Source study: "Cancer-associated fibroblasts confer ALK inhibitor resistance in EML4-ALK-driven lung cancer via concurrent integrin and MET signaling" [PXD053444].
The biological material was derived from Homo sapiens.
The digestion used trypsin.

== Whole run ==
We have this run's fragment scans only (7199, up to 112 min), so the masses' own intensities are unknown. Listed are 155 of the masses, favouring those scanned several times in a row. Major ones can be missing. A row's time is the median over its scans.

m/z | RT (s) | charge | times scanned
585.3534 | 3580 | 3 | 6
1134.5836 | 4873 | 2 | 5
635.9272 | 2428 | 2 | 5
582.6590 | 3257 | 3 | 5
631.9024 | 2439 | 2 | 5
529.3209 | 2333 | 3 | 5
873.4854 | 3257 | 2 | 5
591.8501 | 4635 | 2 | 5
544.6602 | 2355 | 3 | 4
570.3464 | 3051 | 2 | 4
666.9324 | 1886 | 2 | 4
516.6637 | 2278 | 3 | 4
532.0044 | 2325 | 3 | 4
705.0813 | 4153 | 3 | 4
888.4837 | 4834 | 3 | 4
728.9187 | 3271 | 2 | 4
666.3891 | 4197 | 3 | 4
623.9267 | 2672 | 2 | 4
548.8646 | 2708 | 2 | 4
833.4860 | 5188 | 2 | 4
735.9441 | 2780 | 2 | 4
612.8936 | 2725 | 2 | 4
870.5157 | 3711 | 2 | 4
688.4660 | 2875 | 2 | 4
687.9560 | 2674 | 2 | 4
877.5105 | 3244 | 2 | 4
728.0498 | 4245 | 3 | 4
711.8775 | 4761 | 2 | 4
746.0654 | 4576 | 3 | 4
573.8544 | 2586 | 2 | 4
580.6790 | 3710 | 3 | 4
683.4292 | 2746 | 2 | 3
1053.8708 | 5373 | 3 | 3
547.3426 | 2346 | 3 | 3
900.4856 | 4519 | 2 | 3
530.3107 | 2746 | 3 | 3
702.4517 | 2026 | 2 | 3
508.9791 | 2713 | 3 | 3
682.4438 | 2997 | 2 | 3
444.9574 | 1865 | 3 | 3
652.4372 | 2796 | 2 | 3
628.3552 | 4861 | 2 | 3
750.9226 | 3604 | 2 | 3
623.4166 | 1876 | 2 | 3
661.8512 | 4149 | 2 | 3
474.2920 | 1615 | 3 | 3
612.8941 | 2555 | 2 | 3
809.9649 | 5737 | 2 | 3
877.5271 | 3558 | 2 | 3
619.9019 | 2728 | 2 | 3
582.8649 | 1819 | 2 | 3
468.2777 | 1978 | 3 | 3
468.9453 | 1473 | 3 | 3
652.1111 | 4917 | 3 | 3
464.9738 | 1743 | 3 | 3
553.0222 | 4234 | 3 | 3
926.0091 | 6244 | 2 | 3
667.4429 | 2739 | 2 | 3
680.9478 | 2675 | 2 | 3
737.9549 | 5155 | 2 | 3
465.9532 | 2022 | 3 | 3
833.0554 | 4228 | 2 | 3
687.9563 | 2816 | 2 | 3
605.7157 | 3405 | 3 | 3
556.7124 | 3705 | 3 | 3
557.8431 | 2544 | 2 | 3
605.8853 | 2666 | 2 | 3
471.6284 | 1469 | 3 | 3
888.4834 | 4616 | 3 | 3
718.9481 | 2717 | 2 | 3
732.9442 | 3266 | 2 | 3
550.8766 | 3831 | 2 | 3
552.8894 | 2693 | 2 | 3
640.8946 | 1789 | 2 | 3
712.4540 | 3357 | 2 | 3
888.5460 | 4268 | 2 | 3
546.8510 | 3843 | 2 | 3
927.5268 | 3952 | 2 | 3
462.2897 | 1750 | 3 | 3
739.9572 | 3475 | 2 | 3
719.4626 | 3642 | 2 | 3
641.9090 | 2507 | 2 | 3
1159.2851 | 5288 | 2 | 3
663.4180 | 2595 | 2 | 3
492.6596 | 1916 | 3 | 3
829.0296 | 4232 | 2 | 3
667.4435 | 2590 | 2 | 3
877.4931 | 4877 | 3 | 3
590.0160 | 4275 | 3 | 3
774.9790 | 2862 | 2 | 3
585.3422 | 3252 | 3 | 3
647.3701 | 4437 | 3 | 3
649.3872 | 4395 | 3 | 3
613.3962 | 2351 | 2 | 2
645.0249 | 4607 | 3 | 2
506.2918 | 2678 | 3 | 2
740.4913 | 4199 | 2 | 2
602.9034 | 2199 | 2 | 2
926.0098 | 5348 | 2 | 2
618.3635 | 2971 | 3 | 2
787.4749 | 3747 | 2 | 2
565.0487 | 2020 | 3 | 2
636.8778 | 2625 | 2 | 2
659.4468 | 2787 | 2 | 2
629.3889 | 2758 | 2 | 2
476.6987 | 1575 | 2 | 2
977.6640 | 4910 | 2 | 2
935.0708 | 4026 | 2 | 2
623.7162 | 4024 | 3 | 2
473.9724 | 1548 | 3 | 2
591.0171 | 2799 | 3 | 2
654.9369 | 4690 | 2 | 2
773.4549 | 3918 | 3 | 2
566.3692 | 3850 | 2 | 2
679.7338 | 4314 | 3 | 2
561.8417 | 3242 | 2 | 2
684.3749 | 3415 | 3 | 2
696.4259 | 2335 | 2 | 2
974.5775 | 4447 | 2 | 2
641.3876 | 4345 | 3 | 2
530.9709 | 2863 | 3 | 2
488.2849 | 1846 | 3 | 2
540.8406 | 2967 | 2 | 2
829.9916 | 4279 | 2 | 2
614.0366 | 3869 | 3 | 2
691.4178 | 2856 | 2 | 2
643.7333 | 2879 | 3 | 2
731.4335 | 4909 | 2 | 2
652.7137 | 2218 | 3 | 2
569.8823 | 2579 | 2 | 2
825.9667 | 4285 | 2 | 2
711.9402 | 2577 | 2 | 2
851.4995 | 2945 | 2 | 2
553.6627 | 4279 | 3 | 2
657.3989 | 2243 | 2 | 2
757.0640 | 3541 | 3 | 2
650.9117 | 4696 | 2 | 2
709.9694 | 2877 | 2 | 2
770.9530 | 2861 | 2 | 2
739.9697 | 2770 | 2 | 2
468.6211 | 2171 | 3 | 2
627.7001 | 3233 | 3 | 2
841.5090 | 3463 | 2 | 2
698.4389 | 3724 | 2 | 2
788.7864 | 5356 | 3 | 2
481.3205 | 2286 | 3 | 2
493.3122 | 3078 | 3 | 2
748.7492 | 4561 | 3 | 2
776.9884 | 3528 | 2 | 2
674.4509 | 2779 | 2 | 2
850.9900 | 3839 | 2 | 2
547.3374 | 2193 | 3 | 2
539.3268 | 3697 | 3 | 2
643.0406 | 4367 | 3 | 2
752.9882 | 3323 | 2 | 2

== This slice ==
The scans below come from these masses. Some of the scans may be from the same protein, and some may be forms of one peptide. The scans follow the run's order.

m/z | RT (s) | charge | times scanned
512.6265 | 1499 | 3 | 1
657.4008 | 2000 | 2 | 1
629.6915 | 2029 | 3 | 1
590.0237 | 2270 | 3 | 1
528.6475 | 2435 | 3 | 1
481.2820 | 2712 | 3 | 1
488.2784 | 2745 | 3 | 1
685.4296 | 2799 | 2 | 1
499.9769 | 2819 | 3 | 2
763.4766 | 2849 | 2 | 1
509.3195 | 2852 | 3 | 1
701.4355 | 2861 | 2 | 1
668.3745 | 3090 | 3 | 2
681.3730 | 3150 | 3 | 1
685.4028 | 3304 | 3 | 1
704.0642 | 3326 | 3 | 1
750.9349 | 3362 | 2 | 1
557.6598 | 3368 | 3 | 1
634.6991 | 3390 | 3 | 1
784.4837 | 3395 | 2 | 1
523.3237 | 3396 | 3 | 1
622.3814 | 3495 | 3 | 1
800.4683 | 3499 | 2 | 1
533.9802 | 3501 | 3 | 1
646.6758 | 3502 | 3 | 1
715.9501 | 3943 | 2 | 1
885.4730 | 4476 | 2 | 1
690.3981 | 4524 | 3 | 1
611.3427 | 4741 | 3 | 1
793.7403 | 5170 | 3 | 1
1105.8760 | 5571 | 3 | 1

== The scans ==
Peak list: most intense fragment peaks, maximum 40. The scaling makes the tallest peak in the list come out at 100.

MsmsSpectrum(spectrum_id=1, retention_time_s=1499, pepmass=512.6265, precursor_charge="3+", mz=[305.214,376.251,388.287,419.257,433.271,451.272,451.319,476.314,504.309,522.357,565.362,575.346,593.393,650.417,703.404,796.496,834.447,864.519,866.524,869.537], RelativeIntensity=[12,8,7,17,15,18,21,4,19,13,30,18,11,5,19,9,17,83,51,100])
Proposed sequence: [TMTpro]-QAAQMHNK[TMTpro]
Certainty: secure, 99%
Other contenders: n/a
Peak assignments:
- 451.319: y1
- 565.362: y2
- 433.271: b1
- 504.309: b2
- 575.346: b3
- 703.404: b4
- 834.447: b5
- 476.314: a2
- 305.214: cleaved tag

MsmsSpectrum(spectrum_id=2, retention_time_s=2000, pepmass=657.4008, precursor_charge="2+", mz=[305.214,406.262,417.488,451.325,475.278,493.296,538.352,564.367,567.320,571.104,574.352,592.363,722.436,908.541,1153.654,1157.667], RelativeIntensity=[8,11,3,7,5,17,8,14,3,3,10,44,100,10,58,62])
Proposed sequence: [TMTpro]-TSVPSSK[TMTpro]
Certainty: probable, 95%
Other contenders: n/a
Peak assignments:
- 451.325: y1
- 538.352: y2
- 722.436: y4
- 908.541: y6
- 406.262: b1
- 493.296: b2
- 592.363: b3
- 574.352: b3-H2O
- 564.367: a3
- 305.214: cleaved tag

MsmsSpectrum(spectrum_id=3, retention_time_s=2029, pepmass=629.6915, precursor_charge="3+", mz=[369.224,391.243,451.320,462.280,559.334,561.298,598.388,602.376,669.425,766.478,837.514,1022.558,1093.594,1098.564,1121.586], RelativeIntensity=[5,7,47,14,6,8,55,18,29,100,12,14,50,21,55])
Proposed sequence: [TMTpro]-RSESQGTAPAFK[TMTpro]
Certainty: probable, 90%
Other contenders: n/a
Peak assignments:
- 451.320: y1
- 598.388: y2
- 669.425: y3
- 766.478: y4
- 837.514: y5
- 1121.586: b8
- 561.298: b8²⁺
- 1093.594: a8

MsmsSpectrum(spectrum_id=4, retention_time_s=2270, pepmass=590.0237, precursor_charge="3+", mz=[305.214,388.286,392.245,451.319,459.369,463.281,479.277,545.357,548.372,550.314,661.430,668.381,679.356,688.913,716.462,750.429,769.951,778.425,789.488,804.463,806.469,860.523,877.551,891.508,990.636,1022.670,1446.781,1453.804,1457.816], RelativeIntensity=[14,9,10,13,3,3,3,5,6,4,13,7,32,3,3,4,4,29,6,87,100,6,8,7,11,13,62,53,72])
Proposed sequence: [TMTpro]-SSAEVIAQARK[TMTpro]
Certainty: secure, 99%
Other contenders: n/a
Peak assignments:
- 451.319: y1
- 877.551: y5
- 990.636: y6
- 545.357: y7²⁺
- 688.913: y10²⁺
- 392.245: b1
- 479.277: b2
- 550.314: b3
- 679.356: b4
- 778.425: b5
- 891.508: b6
- 661.430: y3-NH3
- 789.488: y4-NH3
- 860.523: y5-NH3
- 750.429: a5
- 305.214: cleaved tag

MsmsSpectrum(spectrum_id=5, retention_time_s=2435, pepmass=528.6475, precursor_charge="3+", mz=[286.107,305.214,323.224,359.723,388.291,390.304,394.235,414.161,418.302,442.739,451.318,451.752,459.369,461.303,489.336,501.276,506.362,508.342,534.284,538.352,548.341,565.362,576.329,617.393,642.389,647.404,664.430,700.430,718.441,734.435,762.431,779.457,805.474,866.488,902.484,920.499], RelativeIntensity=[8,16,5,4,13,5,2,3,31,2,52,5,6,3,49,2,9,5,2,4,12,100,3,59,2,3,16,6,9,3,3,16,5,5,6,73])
Proposed sequence: [TMTpro]-LAQTSDVNK[TMTpro]
Certainty: secure, 99%
Other contenders: n/a
Peak assignments:
- 451.318: y1
- 565.362: y2
- 664.430: y3
- 779.457: y4
- 866.488: y5
- 418.302: b1
- 489.336: b2
- 617.393: b3
- 718.441: b4
- 805.474: b5
- 920.499: b6
- 548.341: y2-NH3
- 647.404: y3-NH3
- 762.431: y4-NH3
- 700.430: b4-H2O
- 902.484: b6-H2O
- 390.304: a1
- 305.214: cleaved tag

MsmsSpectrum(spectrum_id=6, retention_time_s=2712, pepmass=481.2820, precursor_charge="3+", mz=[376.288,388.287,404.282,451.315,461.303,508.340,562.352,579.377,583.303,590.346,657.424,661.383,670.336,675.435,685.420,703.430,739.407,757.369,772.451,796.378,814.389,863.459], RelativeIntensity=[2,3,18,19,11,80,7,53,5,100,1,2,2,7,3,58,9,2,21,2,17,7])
Proposed sequence: [TMTpro]-VGELC[Carbamidomethyl]AGK[TMTpro]
Certainty: secure, 99%
Other contenders: n/a
Peak assignments:
- 451.315: y1
- 508.340: y2
- 579.377: y3
- 739.407: y4
- 404.282: b1
- 461.303: b2
- 590.346: b3
- 703.430: b4
- 863.459: b5
- 685.420: b4-H2O
- 376.288: a1
- 562.352: a3
- 675.435: a4

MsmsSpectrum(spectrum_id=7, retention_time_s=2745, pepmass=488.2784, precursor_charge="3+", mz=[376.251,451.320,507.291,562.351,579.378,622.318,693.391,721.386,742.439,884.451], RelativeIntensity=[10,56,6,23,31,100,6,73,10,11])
Proposed sequence: [TMTpro]-AMDVYQK[TMTpro]
Certainty: secure, 99%
Other contenders: n/a
Peak assignments:
- 451.320: y1
- 579.378: y2
- 742.439: y3
- 376.251: b1
- 507.291: b2
- 622.318: b3
- 721.386: b4
- 884.451: b5
- 562.351: y2-NH3
- 693.391: a4

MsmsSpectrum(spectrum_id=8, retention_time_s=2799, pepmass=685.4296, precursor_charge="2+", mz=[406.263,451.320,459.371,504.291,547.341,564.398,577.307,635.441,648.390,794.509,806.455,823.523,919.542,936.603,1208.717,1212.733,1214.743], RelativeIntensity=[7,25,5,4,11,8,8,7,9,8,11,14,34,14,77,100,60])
Proposed sequence: [TMTpro]-EITSAIK[TMTpro]
Certainty: secure, 99%
Other contenders: n/a
Peak assignments:
- 451.320: y1
- 635.441: y3
- 823.523: y5
- 936.603: y6
- 547.341: b2
- 648.390: b3
- 806.455: b5
- 919.542: b6
- 406.263: a1

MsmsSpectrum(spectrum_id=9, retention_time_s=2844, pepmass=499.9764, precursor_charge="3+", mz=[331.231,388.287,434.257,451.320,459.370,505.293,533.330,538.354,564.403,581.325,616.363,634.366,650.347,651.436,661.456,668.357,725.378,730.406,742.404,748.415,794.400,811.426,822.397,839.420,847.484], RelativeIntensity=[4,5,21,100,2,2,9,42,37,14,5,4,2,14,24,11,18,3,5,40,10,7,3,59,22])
Proposed sequence: [TMTpro]-EVTNVISK[TMTpro]
Certainty: secure, 99%
Other contenders: n/a
Peak assignments:
- 451.320: y1
- 538.354: y2
- 651.436: y3
- 434.257: b1
- 533.330: b2
- 634.366: b3
- 748.415: b4
- 847.484: b5
- 616.363: b3-H2O
- 730.406: b4-H2O
Probable second peptide in the scan: [TMTpro]-EFSGNPIK[TMTpro], charge 3, m/z 500.63; its peaks: y2 564.403, b2 581.325, y3 661.456, b3 668.357, b4 725.378, b5 839.420

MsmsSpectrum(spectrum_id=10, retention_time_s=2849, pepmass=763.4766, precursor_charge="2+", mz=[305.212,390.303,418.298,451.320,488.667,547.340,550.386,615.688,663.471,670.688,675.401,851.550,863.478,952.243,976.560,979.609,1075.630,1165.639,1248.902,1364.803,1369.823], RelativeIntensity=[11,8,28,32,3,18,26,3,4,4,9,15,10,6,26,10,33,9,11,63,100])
Proposed sequence: [TMTpro]-LEQSTIVK[TMTpro]
Certainty: secure, 99%
Other contenders: n/a
Peak assignments:
- 451.320: y1
- 550.386: y2
- 663.471: y3
- 851.550: y5
- 979.609: y6
- 418.298: b1
- 547.340: b2
- 675.401: b3
- 863.478: b5
- 976.560: b6
- 1075.630: b7
- 390.303: a1
- 305.212: cleaved tag

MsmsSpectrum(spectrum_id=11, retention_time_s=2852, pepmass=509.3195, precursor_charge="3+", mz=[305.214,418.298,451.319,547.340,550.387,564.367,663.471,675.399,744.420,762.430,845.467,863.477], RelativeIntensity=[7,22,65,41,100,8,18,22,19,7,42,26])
The same neutral mass as scan 10, in a different charge state and at about the same time. Recurring here: that scan's b1, b2, b3, b5, y1, y2 and y3.
Proposed sequence: [TMTpro]-LEQSTIVK[TMTpro]
Certainty: secure, 99%
Other contenders: n/a
Peak assignments:
- 451.319: y1
- 550.387: y2
- 663.471: y3
- 418.298: b1
- 547.340: b2
- 675.399: b3
- 762.430: b4
- 863.477: b5
- 744.420: b4-H2O
- 845.467: b5-H2O
- 305.214: cleaved tag

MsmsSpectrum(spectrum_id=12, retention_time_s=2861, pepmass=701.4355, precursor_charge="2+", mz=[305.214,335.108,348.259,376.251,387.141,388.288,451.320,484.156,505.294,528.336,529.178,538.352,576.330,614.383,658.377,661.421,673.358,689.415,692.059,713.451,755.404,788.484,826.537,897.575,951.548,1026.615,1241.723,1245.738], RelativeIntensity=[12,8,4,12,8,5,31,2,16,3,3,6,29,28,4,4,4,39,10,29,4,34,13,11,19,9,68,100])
Proposed sequence: [TMTpro]-AEAIVYK[TMTpro]
Certainty: secure, 99%
Other contenders: n/a
Peak assignments:
- 451.320: y1
- 614.383: y2
- 713.451: y3
- 826.537: y4
- 897.575: y5
- 1026.615: y6
- 376.251: b1
- 505.294: b2
- 576.330: b3
- 689.415: b4
- 788.484: b5
- 951.548: b6
- 348.259: a1
- 661.421: a4
- 305.214: cleaved tag

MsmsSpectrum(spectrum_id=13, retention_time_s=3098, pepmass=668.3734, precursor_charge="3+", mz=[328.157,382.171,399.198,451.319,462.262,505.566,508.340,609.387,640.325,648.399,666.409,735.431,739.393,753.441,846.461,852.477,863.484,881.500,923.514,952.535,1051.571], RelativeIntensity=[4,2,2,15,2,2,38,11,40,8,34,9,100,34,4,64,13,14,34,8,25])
Proposed sequence: [TMTpro]-GYDVIAQAQSGTGK[TMTpro]
Certainty: secure, 99%
Other contenders: n/a
Peak assignments:
- 451.319: y1
- 508.340: y2
- 609.387: y3
- 666.409: y4
- 753.441: y5
- 881.500: y6
- 952.535: y7
- 640.325: b3
- 739.393: b4
- 852.477: b5
- 923.514: b6
- 1051.571: b7
- 648.399: y4-H2O
- 735.431: y5-H2O
- 863.484: y6-H2O
- 399.198: AQAQ internal

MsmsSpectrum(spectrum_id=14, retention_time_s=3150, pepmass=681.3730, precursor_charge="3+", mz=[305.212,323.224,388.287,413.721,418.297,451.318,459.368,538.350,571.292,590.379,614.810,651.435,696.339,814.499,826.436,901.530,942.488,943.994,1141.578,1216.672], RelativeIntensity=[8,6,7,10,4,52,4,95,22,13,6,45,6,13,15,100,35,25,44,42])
Proposed sequence: [TMTpro]-SRYDSIDSYLSK[TMTpro]
Certainty: secure, 99%
Other contenders: n/a
Peak assignments:
- 451.318: y1
- 538.350: y2
- 651.435: y3
- 814.499: y4
- 901.530: y5
- 1216.672: y8
- 826.436: b4
- 413.721: b4²⁺
- 1141.578: b7
- 571.292: b7²⁺
- 614.810: b8²⁺
- 696.339: b9²⁺
- 305.212: cleaved tag

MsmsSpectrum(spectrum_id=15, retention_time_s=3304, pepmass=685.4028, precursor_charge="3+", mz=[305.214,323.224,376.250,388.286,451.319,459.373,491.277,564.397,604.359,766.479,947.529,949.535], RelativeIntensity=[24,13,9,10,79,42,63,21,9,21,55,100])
Proposed sequence: [TMTpro]-ADISREQAIAMLK[TMTpro]
Certainty: secure, 99%
Other contenders: n/a
Peak assignments:
- 451.319: y1
- 564.397: y2
- 766.479: y4
- 376.250: b1
- 491.277: b2
- 604.359: b3
- 305.214: cleaved tag

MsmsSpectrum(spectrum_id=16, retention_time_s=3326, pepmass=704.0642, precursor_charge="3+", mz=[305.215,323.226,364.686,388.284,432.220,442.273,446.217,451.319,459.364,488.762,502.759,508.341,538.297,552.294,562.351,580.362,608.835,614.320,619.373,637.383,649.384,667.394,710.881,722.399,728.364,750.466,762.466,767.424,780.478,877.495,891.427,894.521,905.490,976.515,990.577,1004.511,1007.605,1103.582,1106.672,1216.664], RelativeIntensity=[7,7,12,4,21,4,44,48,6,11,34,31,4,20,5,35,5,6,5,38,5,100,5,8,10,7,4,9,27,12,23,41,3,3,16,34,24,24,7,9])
Proposed sequence: [TMTpro]-HGDNYLVLNLSEK[TMTpro]
Certainty: secure, 99%
Other contenders: n/a
Peak assignments:
- 451.319: y1
- 580.362: y2
- 667.394: y3
- 780.478: y4
- 894.521: y5
- 1007.605: y6
- 1106.672: y7
- 442.273: b1
- 614.320: b3
- 728.364: b4
- 364.686: b4²⁺
- 891.427: b5
- 446.217: b5²⁺
- 1004.511: b6
- 502.759: b6²⁺
- 1103.582: b7
- 552.294: b7²⁺
- 1216.664: b8
- 608.835: b8²⁺
- 722.399: b10²⁺
- 562.351: y2-H2O
- 649.384: y3-H2O
- 762.466: y4-H2O
- 877.495: y5-NH3
- 990.577: y6-NH3
- 976.515: a6
- 305.215: cleaved tag

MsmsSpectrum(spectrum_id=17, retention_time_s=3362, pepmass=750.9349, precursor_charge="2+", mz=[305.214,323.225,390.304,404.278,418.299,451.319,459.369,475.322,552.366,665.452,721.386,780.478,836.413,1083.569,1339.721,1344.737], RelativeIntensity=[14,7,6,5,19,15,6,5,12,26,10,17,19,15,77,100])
Proposed sequence: [TMTpro]-LGMDDLTK[TMTpro]
Certainty: secure, 99%
Other contenders: n/a
Peak assignments:
- 451.319: y1
- 552.366: y2
- 665.452: y3
- 780.478: y4
- 1083.569: y7
- 418.299: b1
- 475.322: b2
- 721.386: b4
- 836.413: b5
- 390.304: a1
- 305.214: cleaved tag

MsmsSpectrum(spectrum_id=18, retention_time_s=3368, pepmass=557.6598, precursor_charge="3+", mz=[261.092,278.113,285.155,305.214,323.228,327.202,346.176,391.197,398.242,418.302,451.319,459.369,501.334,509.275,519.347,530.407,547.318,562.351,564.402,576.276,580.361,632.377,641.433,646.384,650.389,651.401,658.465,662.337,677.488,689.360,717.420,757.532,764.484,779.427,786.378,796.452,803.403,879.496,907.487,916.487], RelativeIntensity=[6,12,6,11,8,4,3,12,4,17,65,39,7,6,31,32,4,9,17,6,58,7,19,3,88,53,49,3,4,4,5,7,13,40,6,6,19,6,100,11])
Proposed sequence: [TMTpro]-LTMEQIAEK[TMTpro]
Certainty: secure, 99%
Other contenders: n/a
Peak assignments:
- 451.319: y1
- 580.361: y2
- 651.401: y3
- 764.484: y4
- 418.302: b1
- 519.347: b2
- 650.389: b3
- 779.427: b4
- 907.487: b5
- 562.351: y2-H2O
- 501.334: b2-H2O
- 632.377: b3-H2O
- 879.496: a5
- 261.092: ME internal
- 305.214: cleaved tag

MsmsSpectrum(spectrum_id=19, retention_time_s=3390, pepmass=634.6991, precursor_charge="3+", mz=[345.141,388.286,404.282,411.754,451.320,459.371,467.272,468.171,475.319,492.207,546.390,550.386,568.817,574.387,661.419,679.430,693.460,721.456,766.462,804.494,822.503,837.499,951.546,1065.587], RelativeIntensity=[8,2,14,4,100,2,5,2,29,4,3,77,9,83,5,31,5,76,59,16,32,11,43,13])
Proposed sequence: [TMTpro]-VAVFTENASEVK[TMTpro]
Certainty: secure, 99%
Other contenders: n/a
Peak assignments:
- 451.320: y1
- 550.386: y2
- 679.430: y3
- 766.462: y4
- 837.499: y5
- 404.282: b1
- 475.319: b2
- 574.387: b3
- 721.456: b4
- 822.503: b5
- 951.546: b6
- 1065.587: b7
- 661.419: y3-H2O
- 467.272: y6-H2O²⁺
- 804.494: b5-H2O
- 546.390: a3
- 693.460: a4
- 345.141: TEN internal
- 492.207: FTEN internal

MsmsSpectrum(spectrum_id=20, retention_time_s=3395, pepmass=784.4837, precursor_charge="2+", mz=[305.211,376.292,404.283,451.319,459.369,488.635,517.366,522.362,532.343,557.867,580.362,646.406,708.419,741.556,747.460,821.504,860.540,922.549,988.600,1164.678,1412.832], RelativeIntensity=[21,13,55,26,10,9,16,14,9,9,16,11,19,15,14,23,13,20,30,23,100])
Proposed sequence: [TMTpro]-VLETLQEK[TMTpro]
Certainty: secure, 99%
Other contenders: n/a
Peak assignments:
- 451.319: y1
- 580.362: y2
- 708.419: y3
- 821.504: y4
- 922.549: y5
- 1164.678: y7
- 404.283: b1
- 517.366: b2
- 646.406: b3
- 747.460: b4
- 860.540: b5
- 988.600: b6

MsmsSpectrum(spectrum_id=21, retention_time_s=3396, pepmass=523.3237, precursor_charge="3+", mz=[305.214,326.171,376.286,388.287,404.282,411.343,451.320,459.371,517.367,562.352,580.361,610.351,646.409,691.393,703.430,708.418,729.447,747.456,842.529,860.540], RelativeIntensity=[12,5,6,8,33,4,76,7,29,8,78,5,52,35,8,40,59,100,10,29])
The same neutral mass as scan 20, at another charge and at about the same time. Recurring here: scan 20's b1, b2, b3, b4, b5, y1, y2 and y3.
Proposed sequence: [TMTpro]-VLETLQEK[TMTpro]
Certainty: secure, 99%
Other contenders: n/a
Peak assignments:
- 451.320: y1
- 580.361: y2
- 708.418: y3
- 404.282: b1
- 517.367: b2
- 646.409: b3
- 747.456: b4
- 860.540: b5
- 562.352: y2-H2O
- 691.393: y3-NH3
- 729.447: b4-H2O
- 842.529: b5-H2O
- 376.286: a1
- 305.214: cleaved tag

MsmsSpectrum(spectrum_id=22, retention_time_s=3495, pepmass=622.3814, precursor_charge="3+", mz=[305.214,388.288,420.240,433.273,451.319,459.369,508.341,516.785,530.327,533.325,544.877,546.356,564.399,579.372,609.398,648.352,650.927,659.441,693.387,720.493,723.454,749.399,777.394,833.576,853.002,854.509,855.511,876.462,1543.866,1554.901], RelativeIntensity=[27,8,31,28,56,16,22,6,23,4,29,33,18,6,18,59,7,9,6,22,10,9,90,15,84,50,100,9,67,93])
Proposed sequence: [TMTpro]-DLDEVRIGVLK[TMTpro]
Certainty: secure, 99%
Other contenders: n/a
Peak assignments:
- 451.319: y1
- 564.399: y2
- 720.493: y4
- 833.576: y5
- 544.877: y7²⁺
- 609.398: y8²⁺
- 723.454: y10²⁺
- 420.240: b1
- 533.325: b2
- 648.352: b3
- 777.394: b4
- 876.462: b5
- 516.785: b6²⁺
- 749.399: a4
- 305.214: cleaved tag

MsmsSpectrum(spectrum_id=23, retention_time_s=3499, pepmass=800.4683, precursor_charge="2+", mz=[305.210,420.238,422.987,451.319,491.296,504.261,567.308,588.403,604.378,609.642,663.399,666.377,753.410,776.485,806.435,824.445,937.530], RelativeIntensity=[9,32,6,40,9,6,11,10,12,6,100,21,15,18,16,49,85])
Proposed sequence: [TMTpro]-DFVSALPDK[TMTpro]
Certainty: secure, 99%
Other contenders: n/a
Peak assignments:
- 451.319: y1
- 663.399: y3
- 776.485: y4
- 420.238: b1
- 567.308: b2
- 666.377: b3
- 753.410: b4
- 824.445: b5
- 937.530: b6
- 806.435: b5-H2O

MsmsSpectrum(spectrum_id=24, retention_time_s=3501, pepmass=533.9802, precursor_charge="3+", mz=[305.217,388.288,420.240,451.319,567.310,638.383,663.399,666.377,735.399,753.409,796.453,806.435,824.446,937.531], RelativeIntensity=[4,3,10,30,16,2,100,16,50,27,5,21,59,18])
Same neutral mass as scan 23, at another charge and at about the same time. The peaks in common include that scan's b1, b2, b3, b4, b5, b6, y1 and y3.
Proposed sequence: [TMTpro]-DFVSALPDK[TMTpro]
Certainty: secure, 99%
Other contenders: n/a
Peak assignments:
- 451.319: y1
- 663.399: y3
- 420.240: b1
- 567.310: b2
- 666.377: b3
- 753.409: b4
- 824.446: b5
- 937.531: b6
- 735.399: b4-H2O
- 806.435: b5-H2O
- 638.383: a3
- 796.453: a5
- 305.217: cleaved tag

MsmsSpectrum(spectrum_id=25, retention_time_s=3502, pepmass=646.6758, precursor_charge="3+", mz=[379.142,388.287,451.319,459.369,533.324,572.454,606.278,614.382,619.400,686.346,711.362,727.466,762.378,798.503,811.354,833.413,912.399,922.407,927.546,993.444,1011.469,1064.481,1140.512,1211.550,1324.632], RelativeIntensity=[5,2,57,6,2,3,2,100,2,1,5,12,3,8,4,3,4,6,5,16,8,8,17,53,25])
Proposed sequence: [TMTpro]-YWPDDTEIYK[TMTpro]
Certainty: probable, 90%
Other contenders: n/a
Peak assignments:
- 451.319: y1
- 614.382: y2
- 727.466: y3
- 1211.550: b7
- 1324.632: b8

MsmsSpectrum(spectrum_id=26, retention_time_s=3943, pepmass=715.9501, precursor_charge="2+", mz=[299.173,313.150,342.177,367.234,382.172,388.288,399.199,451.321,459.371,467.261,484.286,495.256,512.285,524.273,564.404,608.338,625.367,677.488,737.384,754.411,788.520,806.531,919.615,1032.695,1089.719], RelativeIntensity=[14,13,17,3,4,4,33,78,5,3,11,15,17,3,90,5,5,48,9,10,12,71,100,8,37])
Proposed sequence: NVQGIIEILK[TMTpro]
Certainty: secure, 99%
Other contenders: n/a
Peak assignments:
- 451.321: y1
- 564.404: y2
- 677.488: y3
- 806.531: y4
- 919.615: y5
- 1032.695: y6
- 1089.719: y7
- 342.177: b3
- 399.199: b4
- 512.285: b5
- 625.367: b6
- 754.411: b7
- 788.520: y4-H2O
- 382.172: b4-NH3
- 495.256: b5-NH3
- 608.338: b6-NH3
- 737.384: b7-NH3
- 484.286: a5
- 299.173: QGI internal

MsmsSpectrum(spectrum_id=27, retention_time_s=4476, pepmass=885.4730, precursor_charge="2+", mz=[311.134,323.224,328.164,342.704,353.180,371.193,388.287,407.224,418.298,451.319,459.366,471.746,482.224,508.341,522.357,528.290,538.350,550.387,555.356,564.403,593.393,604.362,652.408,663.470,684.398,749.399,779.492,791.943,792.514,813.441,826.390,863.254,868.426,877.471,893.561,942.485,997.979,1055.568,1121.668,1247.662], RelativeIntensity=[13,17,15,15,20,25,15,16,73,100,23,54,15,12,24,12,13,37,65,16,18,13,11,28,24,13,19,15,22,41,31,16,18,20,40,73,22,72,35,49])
Proposed sequence: no peptide assigned

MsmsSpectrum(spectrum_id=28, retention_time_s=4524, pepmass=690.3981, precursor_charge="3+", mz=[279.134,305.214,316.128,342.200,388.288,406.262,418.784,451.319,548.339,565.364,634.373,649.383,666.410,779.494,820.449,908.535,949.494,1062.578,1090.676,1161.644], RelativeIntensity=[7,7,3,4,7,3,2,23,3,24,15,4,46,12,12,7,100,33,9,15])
Proposed sequence: [TMTpro]-TLDWEIVELTNK[TMTpro]
Certainty: secure, 99%
Other contenders: n/a
Peak assignments:
- 451.319: y1
- 565.364: y2
- 666.410: y3
- 779.494: y4
- 908.535: y5
- 406.262: b1
- 634.373: b3
- 820.449: b4
- 949.494: b5
- 1062.578: b6
- 1161.644: b7
- 548.339: y2-NH3
- 649.383: y3-NH3
- 316.128: WE internal
- 342.200: EIV internal
- 305.214: cleaved tag

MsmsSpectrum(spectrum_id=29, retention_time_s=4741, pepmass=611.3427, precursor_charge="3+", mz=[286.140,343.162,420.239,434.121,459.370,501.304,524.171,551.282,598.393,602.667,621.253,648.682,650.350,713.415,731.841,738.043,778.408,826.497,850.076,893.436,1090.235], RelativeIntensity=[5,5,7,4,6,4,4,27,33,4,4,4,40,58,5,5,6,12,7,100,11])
Proposed sequence: [TMTpro]-DMVQDLLDFK[TMTpro]
Certainty: secure, 99%
Other contenders: n/a
Peak assignments:
- 598.393: y2
- 713.415: y3
- 826.497: y4
- 420.239: b1
- 551.282: b2
- 650.350: b3
- 778.408: b4
- 893.436: b5
- 343.162: VQD internal

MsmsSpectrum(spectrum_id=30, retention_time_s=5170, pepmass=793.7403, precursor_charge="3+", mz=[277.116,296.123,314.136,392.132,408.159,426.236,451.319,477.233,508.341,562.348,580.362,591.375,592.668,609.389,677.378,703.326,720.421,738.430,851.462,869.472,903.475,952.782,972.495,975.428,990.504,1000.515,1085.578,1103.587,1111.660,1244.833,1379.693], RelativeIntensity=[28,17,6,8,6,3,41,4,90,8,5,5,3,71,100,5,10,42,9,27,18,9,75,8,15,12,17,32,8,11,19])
Proposed sequence: [TMTpro]-GSLDPESIFEMMETGK[TMTpro]
Certainty: secure, 99%
Other contenders: n/a
Peak assignments:
- 451.319: y1
- 508.341: y2
- 609.389: y3
- 738.430: y4
- 869.472: y5
- 1000.515: y6
- 562.348: b3
- 677.378: b4
- 903.475: b6
- 990.504: b7
- 1103.587: b8
- 1379.693: b10
- 591.375: y3-H2O
- 720.421: y4-H2O
- 851.462: y5-H2O
- 426.236: y5-H2O²⁺
- 972.495: b7-H2O
- 1085.578: b8-H2O
- 277.116: FE internal
- 296.123: PES-H2O internal
- 314.136: PES internal
- 392.132: EMM internal
- 408.159: FEM internal
- 477.233: ESIF internal
- 703.326: PESIFE internal

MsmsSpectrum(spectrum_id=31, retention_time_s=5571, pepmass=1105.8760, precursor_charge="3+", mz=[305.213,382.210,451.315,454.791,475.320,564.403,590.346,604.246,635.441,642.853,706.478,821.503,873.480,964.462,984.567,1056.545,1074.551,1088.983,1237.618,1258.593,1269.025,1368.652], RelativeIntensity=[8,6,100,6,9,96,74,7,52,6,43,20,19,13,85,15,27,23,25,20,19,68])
Proposed sequence: [TMTpro]-VADPWGGSYMMEC[Carbamidomethyl]LTNDVYDAALK[TMTpro] as its M+1 isotope
Certainty: secure, 98%
Other contenders: n/a
Peak assignments:
- 451.315: y1
- 564.403: y2
- 635.441: y3
- 706.478: y4
- 821.503: y5
- 984.567: y6
- 475.320: b2
- 590.346: b3
- 873.480: b5
- 1074.551: b8
- 1237.618: b9
- 1368.652: b10
- 1056.545: b8-H2O
- 305.213: cleaved tag

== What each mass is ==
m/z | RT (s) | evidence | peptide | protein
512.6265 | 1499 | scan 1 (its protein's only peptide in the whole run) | [TMTpro]-QAAQMHNK[TMTpro] | FRYL (rests on one peptide)
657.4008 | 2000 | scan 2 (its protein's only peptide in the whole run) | [TMTpro]-TSVPSSK[TMTpro] | CLINT1 (or a close relative) (rests on one peptide)
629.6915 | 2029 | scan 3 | [TMTpro]-RSESQGTAPAFK[TMTpro] | MYLK
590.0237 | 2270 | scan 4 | [TMTpro]-SSAEVIAQARK[TMTpro] | DPYSL2
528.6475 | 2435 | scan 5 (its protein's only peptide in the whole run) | [TMTpro]-LAQTSDVNK[TMTpro] | ARHGAP17 (rests on one peptide)
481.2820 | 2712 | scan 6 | [TMTpro]-VGELC[Carbamidomethyl]AGK[TMTpro] | VCL
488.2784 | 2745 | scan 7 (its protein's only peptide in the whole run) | [TMTpro]-AMDVYQK[TMTpro] | STIP1 (rests on one peptide)
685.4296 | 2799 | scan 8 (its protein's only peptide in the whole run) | [TMTpro]-EITSAIK[TMTpro] | MMUT (rests on one peptide)
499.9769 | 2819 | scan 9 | [TMTpro]-EVTNVISK[TMTpro] | MYLK
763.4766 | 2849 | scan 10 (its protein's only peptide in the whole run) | [TMTpro]-LEQSTIVK[TMTpro] | FKBP4 (rests on one peptide)
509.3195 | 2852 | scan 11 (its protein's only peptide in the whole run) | [TMTpro]-LEQSTIVK[TMTpro] | FKBP4 (rests on one peptide)
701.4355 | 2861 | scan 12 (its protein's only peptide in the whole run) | [TMTpro]-AEAIVYK[TMTpro] | MRPS9 (rests on one peptide)
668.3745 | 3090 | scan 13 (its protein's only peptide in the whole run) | [TMTpro]-GYDVIAQAQSGTGK[TMTpro] | EIF4A2 (or a close relative) (rests on one peptide)
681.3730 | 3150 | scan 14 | [TMTpro]-SRYDSIDSYLSK[TMTpro] | GCLC
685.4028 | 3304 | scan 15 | [TMTpro]-ADISREQAIAMLK[TMTpro] | TNS3
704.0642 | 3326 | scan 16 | [TMTpro]-HGDNYLVLNLSEK[TMTpro] | TNS3
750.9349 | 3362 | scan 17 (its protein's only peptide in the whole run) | [TMTpro]-LGMDDLTK[TMTpro] | PDS5B (rests on one peptide)
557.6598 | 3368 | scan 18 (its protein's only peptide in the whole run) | [TMTpro]-LTMEQIAEK[TMTpro] | POLR2A (rests on one peptide)
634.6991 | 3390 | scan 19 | [TMTpro]-VAVFTENASEVK[TMTpro] | MRPL1
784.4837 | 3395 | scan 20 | [TMTpro]-VLETLQEK[TMTpro] | GCLC
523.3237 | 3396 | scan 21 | [TMTpro]-VLETLQEK[TMTpro] | GCLC
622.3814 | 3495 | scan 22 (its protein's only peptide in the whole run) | [TMTpro]-DLDEVRIGVLK[TMTpro] | PPP4R1 (rests on one peptide)
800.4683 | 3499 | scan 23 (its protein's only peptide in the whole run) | [TMTpro]-DFVSALPDK[TMTpro] | ABCC1 (rests on one peptide)
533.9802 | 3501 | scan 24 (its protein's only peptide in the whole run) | [TMTpro]-DFVSALPDK[TMTpro] | ABCC1 (rests on one peptide)
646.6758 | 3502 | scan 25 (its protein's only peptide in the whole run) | [TMTpro]-YWPDDTEIYK[TMTpro] | PTPRM (rests on one peptide)
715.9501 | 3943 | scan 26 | NVQGIIEILK[TMTpro] | LRPPRC
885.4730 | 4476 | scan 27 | not assigned | -
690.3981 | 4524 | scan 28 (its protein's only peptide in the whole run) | [TMTpro]-TLDWEIVELTNK[TMTpro] | TJAP1 (rests on one peptide)
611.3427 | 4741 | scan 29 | [TMTpro]-DMVQDLLDFK[TMTpro] | CUL4A
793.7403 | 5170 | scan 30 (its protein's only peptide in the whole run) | [TMTpro]-GSLDPESIFEMMETGK[TMTpro] | EXOSC7 (rests on one peptide)
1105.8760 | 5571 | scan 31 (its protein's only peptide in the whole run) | [TMTpro]-VADPWGGSYMMEC[Carbamidomethyl]LTNDVYDAALK[TMTpro] as its M+1 isotope | MMUT (rests on one peptide)

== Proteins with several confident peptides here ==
- Scans 3 and 9: 2 peptides of Myosin light chain kinase, smooth muscle (MYLK, Q15746). These scans cover residues 274-281 and 1090-1101 of its 1914 residues.
- Scans 8 and 31: 2 peptides of Methylmalonyl-CoA mutase, mitochondrial (MMUT, P22033). These scans cover residues 421-444 and 596-602 of its 750 residues.
- Scans 14, 20 and 21: 2 peptides of Glutamate--cysteine ligase catalytic subunit (GCLC, P48506). These scans cover residues 74-81 and 327-338 of its 637 residues.
- Scans 15 and 16: 2 peptides of Tensin-3 (TNS3, Q68CZ2). These scans cover residues 45-57 and 1175-1187 of its 1445 residues.